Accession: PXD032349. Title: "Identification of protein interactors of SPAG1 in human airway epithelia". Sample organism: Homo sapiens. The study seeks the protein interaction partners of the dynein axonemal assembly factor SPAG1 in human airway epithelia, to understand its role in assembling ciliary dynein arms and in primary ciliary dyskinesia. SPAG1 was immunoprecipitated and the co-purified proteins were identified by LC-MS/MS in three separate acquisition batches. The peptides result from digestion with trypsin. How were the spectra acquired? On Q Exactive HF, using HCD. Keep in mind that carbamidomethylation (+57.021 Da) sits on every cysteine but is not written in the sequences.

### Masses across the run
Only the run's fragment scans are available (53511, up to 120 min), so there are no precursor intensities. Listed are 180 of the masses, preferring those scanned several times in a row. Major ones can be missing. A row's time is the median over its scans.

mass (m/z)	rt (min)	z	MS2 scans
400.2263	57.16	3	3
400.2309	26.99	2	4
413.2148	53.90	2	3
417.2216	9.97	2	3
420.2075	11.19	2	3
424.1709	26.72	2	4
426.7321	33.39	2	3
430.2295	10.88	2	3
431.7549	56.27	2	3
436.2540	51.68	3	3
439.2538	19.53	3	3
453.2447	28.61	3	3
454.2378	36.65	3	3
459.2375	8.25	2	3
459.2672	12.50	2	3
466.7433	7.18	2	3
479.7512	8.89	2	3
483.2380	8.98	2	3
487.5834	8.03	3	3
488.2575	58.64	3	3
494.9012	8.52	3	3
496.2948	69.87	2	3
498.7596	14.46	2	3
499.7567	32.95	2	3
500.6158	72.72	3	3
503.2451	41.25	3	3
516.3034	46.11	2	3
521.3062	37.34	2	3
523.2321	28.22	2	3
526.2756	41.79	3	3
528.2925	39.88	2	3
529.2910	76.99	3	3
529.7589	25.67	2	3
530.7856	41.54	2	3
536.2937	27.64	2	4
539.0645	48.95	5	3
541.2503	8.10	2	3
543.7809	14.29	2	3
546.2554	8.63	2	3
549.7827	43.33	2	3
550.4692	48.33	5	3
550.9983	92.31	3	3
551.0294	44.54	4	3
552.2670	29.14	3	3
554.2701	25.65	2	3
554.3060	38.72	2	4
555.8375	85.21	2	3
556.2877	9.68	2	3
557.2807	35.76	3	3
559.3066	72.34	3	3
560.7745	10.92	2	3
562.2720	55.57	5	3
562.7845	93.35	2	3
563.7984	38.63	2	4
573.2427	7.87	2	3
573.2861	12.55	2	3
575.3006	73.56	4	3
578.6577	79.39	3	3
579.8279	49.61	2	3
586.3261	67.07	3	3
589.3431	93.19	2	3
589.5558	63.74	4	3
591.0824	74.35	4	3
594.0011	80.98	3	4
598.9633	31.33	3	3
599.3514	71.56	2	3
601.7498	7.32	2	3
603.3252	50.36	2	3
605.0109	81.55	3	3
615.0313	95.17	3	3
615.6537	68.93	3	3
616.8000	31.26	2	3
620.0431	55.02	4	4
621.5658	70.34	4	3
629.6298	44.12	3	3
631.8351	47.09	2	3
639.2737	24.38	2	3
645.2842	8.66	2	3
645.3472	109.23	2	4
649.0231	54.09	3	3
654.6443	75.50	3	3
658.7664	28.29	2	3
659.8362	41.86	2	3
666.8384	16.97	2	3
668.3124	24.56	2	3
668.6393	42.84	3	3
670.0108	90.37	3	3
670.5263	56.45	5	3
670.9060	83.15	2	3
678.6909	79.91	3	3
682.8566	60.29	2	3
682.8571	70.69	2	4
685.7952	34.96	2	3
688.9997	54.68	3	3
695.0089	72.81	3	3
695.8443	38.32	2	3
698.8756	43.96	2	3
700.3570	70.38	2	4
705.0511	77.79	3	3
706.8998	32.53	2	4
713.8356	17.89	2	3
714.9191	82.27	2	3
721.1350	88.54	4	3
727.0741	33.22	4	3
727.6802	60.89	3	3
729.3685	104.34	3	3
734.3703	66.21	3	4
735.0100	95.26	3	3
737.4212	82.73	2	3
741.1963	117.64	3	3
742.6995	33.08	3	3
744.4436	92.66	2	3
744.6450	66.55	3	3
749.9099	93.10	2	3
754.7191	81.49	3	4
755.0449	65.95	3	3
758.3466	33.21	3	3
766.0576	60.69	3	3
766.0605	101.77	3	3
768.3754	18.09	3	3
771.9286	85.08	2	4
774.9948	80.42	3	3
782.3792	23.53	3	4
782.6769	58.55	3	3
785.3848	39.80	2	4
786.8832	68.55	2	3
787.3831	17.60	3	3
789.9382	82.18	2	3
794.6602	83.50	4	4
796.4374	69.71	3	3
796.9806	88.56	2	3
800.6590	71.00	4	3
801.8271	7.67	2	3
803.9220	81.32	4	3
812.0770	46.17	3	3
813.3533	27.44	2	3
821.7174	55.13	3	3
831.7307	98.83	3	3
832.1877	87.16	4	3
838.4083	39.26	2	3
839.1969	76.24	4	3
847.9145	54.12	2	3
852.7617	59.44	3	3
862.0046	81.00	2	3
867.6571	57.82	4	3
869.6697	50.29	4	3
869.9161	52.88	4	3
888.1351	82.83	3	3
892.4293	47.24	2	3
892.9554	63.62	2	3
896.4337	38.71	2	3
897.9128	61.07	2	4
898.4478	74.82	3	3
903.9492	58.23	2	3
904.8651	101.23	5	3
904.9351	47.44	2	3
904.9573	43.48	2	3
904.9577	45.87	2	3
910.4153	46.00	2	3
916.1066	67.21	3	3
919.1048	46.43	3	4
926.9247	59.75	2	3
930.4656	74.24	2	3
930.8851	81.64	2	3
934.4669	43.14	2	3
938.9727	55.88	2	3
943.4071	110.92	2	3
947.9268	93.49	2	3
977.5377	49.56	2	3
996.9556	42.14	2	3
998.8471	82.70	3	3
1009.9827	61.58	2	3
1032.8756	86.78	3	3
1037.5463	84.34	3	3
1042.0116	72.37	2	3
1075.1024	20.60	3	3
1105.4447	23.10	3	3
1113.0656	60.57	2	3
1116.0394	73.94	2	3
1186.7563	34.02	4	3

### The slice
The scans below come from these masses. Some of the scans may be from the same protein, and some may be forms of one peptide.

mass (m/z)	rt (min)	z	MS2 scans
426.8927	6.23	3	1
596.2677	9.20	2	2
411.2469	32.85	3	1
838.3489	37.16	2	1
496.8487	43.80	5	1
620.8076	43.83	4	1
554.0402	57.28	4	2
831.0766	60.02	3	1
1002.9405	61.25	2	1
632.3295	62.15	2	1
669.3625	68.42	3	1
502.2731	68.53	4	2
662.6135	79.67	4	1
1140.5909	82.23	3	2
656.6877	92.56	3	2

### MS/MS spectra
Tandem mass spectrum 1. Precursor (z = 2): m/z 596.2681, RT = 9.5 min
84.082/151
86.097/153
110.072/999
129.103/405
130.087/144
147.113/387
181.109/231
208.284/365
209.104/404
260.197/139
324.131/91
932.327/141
Call: HADYTNDDLK
Probability correct: 0.90
Fragment ions: 84.082: imm(K-NH3); 86.097: imm(L/I); 110.072: imm(H); 129.103: y1-H2O; 130.087: y1-NH3; 147.113: y1; 181.109: a2; 209.104: b2; 260.197: y2; 324.131: b3

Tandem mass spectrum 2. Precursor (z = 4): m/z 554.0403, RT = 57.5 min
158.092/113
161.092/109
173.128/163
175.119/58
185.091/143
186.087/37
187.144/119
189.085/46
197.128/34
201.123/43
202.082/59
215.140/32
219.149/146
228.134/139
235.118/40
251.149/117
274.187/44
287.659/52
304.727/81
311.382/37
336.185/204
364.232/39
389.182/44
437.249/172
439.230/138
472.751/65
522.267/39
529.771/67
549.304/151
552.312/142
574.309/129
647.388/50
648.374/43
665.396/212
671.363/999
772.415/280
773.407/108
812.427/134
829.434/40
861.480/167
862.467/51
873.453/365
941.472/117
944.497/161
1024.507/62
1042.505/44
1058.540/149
Call: TSLHLLM[+15.9949]ETLNATTPHYVR
Probability correct: 0.99
Fragment ions: 158.092: y1-NH3; 161.092: a2; 173.128: SL-CO internal; 175.119: y1; 186.087: NA internal; 187.144: TL-CO internal; 189.085: b2; 197.128: TL-H2O internal; 201.123: SL internal; 215.140: TL internal; 228.134: LN internal; 235.118: PH internal; 251.149: LH internal; 274.187: y2; 287.659: y4++; 336.185: y5++; 364.232: LHL internal; 437.249: y3; 439.230: b4; 472.751: y8++; 529.771: y9++; 552.312: b5; 574.309: y4; 647.388: b6-H2O; 665.396: b6; 671.363: y5; 772.415: y6; 812.427: b7; 873.453: y7; 941.472: b8; 944.497: y8; 1024.507: b9-H2O; 1042.505: b9; 1058.540: y9

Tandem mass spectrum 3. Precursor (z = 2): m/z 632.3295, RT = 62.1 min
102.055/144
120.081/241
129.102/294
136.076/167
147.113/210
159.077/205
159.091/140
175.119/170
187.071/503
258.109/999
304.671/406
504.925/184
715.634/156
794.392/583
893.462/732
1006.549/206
Call: DAAIVIQCAFR
Probability correct: 0.99
Fragment ions: 120.081: imm(F); 159.077: a2; 175.119: y1; 187.071: b2; 258.109: b3; 794.392: y6; 893.462: y7; 1006.549: y8

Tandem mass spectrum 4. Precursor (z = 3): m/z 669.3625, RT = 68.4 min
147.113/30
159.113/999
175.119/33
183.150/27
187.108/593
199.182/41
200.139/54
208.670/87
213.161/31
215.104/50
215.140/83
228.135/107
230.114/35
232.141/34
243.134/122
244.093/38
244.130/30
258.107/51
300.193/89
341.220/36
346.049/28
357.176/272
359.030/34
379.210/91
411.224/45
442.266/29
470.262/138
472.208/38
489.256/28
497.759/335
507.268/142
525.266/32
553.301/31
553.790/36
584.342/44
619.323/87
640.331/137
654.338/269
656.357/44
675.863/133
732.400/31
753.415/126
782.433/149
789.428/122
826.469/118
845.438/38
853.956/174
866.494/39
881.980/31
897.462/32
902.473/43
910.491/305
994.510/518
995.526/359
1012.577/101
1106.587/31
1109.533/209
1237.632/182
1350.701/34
Call: SVLENLIKDPDKFQFGR
Probability correct: 0.99
Fragment ions: 159.113: a2; 175.119: y1; 187.108: b2; 200.139: NL-CO internal; 213.161: VL internal; 215.140: LE-CO internal; 228.135: NL internal; 232.141: y2; 243.134: LE internal; 244.093: EN internal; 244.130: KD internal; 300.193: b3; 341.220: NLI internal; 357.176: LEN internal; 379.210: y3; 411.224: b4-H2O; 470.262: LENL internal; 489.256: y4-H2O; 497.759: y8++; 507.268: y4; 525.266: b5-H2O; 619.323: y10++; 654.338: y5; 656.357: b6; 675.863: y11++; 732.400: y12++; 782.433: y6; 789.428: y13++; 845.438: y14-NH3++; 853.956: y14++; 897.462: y7; 910.491: y15++; 994.510: y8; 1012.577: b9; 1109.533: y9; 1237.632: y10

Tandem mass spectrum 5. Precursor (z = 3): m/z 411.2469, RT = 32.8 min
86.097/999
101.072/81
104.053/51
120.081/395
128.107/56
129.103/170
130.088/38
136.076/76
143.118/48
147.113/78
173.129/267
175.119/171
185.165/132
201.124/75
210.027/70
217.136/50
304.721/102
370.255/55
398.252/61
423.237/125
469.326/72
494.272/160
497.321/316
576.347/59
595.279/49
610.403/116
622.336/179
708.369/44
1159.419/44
Call: RAAVVIQAFTR
Probability correct: 0.99
Fragment ions: 86.097: imm(L/I); 101.072: imm(Q); 120.081: imm(F); 175.119: y1; 370.255: a4; 398.252: b4; 423.237: y3; 469.326: a5; 494.272: y4; 497.321: b5; 610.403: b6; 622.336: y5

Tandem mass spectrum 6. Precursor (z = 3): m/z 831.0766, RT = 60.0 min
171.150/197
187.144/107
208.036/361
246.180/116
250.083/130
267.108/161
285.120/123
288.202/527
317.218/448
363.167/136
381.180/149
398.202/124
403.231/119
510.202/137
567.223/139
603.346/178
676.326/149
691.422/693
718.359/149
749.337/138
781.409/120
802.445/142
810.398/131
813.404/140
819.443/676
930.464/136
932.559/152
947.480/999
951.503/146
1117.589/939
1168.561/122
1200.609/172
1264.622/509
Call: VVGIHM[+15.9949]QGLGCDEM[+15.9949]LQGFAVAVK
Probability correct: 0.90
Fragment ions: 171.150: a2; 246.180: y2; 317.218: y3; 691.422: y7; 781.409: b7; 802.445: y8-NH3; 932.559: y9; 951.503: b9; 1168.561: b11

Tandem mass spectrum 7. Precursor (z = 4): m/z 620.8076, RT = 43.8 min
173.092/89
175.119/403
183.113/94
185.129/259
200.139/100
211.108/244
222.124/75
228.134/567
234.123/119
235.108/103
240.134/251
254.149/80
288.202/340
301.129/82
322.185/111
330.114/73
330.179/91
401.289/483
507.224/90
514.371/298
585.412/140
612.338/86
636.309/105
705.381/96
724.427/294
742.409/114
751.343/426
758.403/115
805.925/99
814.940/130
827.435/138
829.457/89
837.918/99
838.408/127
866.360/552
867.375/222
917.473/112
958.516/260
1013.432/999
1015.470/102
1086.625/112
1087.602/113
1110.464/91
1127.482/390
Call: EKDFQGM[+15.9949]LEYHKEDEALLIR
Probability correct: 0.99
Fragment ions: 175.119: y1; 240.134: b2-H2O; 288.202: y2; 401.289: y3; 514.371: y4; 585.412: y5; 612.338: y10++; 758.403: y12++; 805.925: y13-H2O++; 814.940: y13++; 958.516: y8; 1086.625: y9

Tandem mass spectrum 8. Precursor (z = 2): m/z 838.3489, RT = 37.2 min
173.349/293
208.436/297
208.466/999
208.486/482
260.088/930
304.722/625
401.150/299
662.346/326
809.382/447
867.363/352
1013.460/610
Call: [-17.0265]-QYSGDEGFM[+15.9949]TQNTAK
Probability correct: 0.60
Fragment ions: 260.088: SGD internal; 401.150: b4-H2O; 662.346: y6; 809.382: y7; 1013.460: y9

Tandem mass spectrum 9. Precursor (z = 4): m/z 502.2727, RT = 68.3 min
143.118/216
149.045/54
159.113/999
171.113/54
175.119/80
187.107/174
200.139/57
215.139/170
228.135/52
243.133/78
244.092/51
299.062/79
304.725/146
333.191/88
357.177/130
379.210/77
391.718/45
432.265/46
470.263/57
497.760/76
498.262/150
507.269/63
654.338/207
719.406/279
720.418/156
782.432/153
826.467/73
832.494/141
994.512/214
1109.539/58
The same neutral mass as scan 4, in a different charge state and at about the same time. The peaks in common include that scan's y1, y3, y4, y5, y6, y8, y8++ and y9.
Call: SVLENLIKDPDKFQFGR
Probability correct: 0.99
Fragment ions: 159.113: a2; 175.119: y1; 187.107: b2; 200.139: NL-CO internal; 215.139: LE-CO internal; 228.135: NL internal; 243.133: LE internal; 244.092: EN internal; 357.177: LEN internal; 379.210: y3; 391.718: y6++; 470.263: LENL internal; 497.760: y8++; 507.269: y4; 654.338: y5; 782.432: y6; 994.512: y8; 1109.539: y9

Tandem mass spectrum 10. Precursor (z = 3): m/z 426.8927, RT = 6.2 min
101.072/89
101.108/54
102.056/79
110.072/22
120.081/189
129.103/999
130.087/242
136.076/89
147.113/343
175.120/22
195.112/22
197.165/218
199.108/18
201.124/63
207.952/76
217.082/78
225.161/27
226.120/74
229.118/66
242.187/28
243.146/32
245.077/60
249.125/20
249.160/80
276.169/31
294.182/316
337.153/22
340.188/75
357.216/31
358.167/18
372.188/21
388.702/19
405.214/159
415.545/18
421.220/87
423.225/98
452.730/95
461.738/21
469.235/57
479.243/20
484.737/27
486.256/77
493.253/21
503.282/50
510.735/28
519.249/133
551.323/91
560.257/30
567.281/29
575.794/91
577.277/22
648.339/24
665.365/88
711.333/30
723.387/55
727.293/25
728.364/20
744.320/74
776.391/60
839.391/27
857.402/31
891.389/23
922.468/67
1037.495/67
Call: KIDEQNKEFK
Probability correct: 0.99
Fragment ions: 101.072: imm(Q); 101.108: a1; 102.056: imm(E); 120.081: imm(F); 129.103: y1-H2O; 130.087: y1-NH3; 147.113: y1; 201.124: ID-CO internal; 217.082: DE-CO internal; 225.161: b2-NH3; 229.118: ID internal; 242.187: b2; 243.146: NK internal; 245.077: DE internal; 276.169: y4++; 294.182: y2; 340.188: b3-NH3; 357.216: b3; 372.188: NKE internal; 388.702: y6-NH3++; 405.214: y3-H2O; 421.220: precursor-NH3+++; 423.225: y3; 452.730: y7-H2O++; 461.738: y7++; 469.235: b4-NH3; 484.737: b8-NH3++; 486.256: b4; 493.253: b8++; 510.735: y8-NH3++; 519.249: y8++; 551.323: y4; 567.281: y9-NH3++; 575.794: y9++; 648.339: y5-NH3; 665.365: y5; 711.333: b6-NH3; 728.364: b6; 776.391: y6-NH3; 922.468: y7; 1037.495: y8

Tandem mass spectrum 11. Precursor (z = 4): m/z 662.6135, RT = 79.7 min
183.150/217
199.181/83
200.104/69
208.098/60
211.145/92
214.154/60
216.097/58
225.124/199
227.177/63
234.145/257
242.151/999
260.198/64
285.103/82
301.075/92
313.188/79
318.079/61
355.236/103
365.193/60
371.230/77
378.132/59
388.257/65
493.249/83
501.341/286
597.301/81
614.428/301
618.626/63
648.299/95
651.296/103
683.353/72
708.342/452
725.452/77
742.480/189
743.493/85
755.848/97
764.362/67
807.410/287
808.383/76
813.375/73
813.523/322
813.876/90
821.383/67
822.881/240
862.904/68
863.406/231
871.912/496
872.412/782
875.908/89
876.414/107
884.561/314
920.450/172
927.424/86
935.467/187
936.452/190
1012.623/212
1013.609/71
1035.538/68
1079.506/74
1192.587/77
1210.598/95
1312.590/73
Call: NLHQSGAVQTM[+15.9949]EPLIQAAQLLQLK
Probability correct: 0.99
Fragment ions: 216.097: SGA internal; 260.198: y2; 313.188: IQA internal; 355.236: LIQ internal; 365.193: b3; 371.230: y3-NH3; 378.132: TM[+15.9949]E internal; 388.257: y3; 493.249: b4; 501.341: y4; 614.428: y5; 648.299: b12-NH3++; 708.342: b7; 725.452: y6-NH3; 742.480: y6; 807.410: b8; 813.523: y7; 884.561: y8; 935.467: b9; 1012.623: y9; 1312.590: b12

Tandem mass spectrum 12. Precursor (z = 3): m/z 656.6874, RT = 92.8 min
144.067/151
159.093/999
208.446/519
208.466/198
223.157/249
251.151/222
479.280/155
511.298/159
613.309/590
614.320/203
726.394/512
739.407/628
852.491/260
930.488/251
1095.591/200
Call: HIYAQLFGWIVEHINK
Probability correct: 0.99
Fragment ions: 159.093: imm(W); 223.157: a2; 251.151: b2; 511.298: y4; 613.309: b5; 726.394: b6; 739.407: y6; 852.491: y7; 930.488: b8; 1095.591: y9

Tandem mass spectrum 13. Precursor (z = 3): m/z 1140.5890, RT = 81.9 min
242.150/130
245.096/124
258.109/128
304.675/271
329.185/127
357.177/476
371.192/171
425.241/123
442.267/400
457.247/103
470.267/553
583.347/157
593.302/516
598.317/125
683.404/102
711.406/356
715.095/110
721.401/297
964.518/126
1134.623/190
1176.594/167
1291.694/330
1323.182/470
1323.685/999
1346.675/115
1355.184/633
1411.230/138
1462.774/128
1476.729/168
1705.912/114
Call: IAEGVLQPM[+15.9949]IVSAM[+15.9949]LENESIQGLSGVKPTGYR
Probability correct: 0.90
Fragment ions: 242.150: LQ internal; 245.096: PM[+15.9949] internal; 258.109: AEG internal; 357.177: LEN internal; 371.192: b4; 442.267: a5; 457.247: PM[+15.9949]IV internal; 470.267: b5; 583.347: b6; 593.302: y5; 683.404: a7; 711.406: b7; 721.401: y6; 964.518: y9; 1134.623: y11; 1176.594: y22++; 1323.182: y25-CH4SO++; 1323.685: y25-CH4SO++ isotope; 1346.675: y25-NH3++; 1355.184: y25++; 1462.774: y14; 1705.912: y16

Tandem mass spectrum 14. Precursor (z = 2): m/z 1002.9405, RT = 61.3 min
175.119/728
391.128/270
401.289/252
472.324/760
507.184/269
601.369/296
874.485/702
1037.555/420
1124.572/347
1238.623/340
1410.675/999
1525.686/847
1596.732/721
Call: SSSM[+15.9949]ADGDNSYCLEAIIR
Probability correct: 0.99
Fragment ions: 175.119: y1; 391.128: b4-H2O; 401.289: y3; 472.324: y4; 601.369: y5; 874.485: y7; 1037.555: y8; 1124.572: y9; 1238.623: y10; 1410.675: y12; 1525.686: y13; 1596.732: y14

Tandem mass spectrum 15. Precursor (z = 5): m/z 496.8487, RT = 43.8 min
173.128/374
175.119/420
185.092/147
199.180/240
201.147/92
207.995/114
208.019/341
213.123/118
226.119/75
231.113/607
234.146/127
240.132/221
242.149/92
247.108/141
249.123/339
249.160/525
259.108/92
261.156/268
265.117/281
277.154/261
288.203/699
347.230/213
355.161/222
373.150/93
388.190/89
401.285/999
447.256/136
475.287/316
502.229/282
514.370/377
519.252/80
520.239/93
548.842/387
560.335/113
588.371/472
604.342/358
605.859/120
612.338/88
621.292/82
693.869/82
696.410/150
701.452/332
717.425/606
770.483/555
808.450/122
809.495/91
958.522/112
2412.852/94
The same neutral mass as scan 7, at another charge and at about the same time. Recurring here: scan 7's y1, y2, y3, y4, y8 and y10++.
Call: EKDFQGM[+15.9949]LEYHKEDEALLIR
Probability correct: 0.90
Fragment ions: 175.119: y1; 201.147: y3++; 240.132: b2-H2O; 288.203: y2; 355.161: b3-H2O; 401.285: y3; 502.229: b4-H2O; 514.370: y4; 519.252: KDFQ internal; 520.239: b4; 612.338: y10++; 693.869: y11++; 958.522: y8

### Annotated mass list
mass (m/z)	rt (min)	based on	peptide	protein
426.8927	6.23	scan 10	KIDEQNKEFK	MYO5B
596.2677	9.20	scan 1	HADYTNDDLK	MYO5B
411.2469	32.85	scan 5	RAAVVIQAFTR	MYO5B
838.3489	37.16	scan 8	[-17.0265]-QYSGDEGFM[+15.9949]TQNTAK (uncertain)	MYO5B, if the peptide is right
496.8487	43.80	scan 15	EKDFQGM[+15.9949]LEYHKEDEALLIR	MYO5B
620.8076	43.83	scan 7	EKDFQGM[+15.9949]LEYHKEDEALLIR	MYO5B
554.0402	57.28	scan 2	TSLHLLM[+15.9949]ETLNATTPHYVR	MYO5B
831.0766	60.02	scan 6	VVGIHM[+15.9949]QGLGCDEM[+15.9949]LQGFAVAVK	GSR
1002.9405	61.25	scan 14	SSSM[+15.9949]ADGDNSYCLEAIIR	MYO5B
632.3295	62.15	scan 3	DAAIVIQCAFR	MYO5B
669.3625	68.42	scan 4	SVLENLIKDPDKFQFGR	MYO5B
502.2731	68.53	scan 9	SVLENLIKDPDKFQFGR	MYO5B
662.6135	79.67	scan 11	NLHQSGAVQTM[+15.9949]EPLIQAAQLLQLK	MYO5B
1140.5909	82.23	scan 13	IAEGVLQPM[+15.9949]IVSAM[+15.9949]LENESIQGLSGVKPTGYR	MYO5B
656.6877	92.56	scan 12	HIYAQLFGWIVEHINK	MYO5B

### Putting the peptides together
- Scans 1, 2, 3, 4, 5, 7, 9, 10, 11, 12, 13, 14 and 15: 11 peptides of Unconventional myosin-Vb (MYO5B, Q9ULV0). These scans cover residues 407-422, 638-656, 727-743, 837-847, 885-895, 933-942, 1463-1482, 1511-1520, 1608-1639, 1642-1659 and 1727-1750 of its 1848 residues. Scan 8 may belong here too.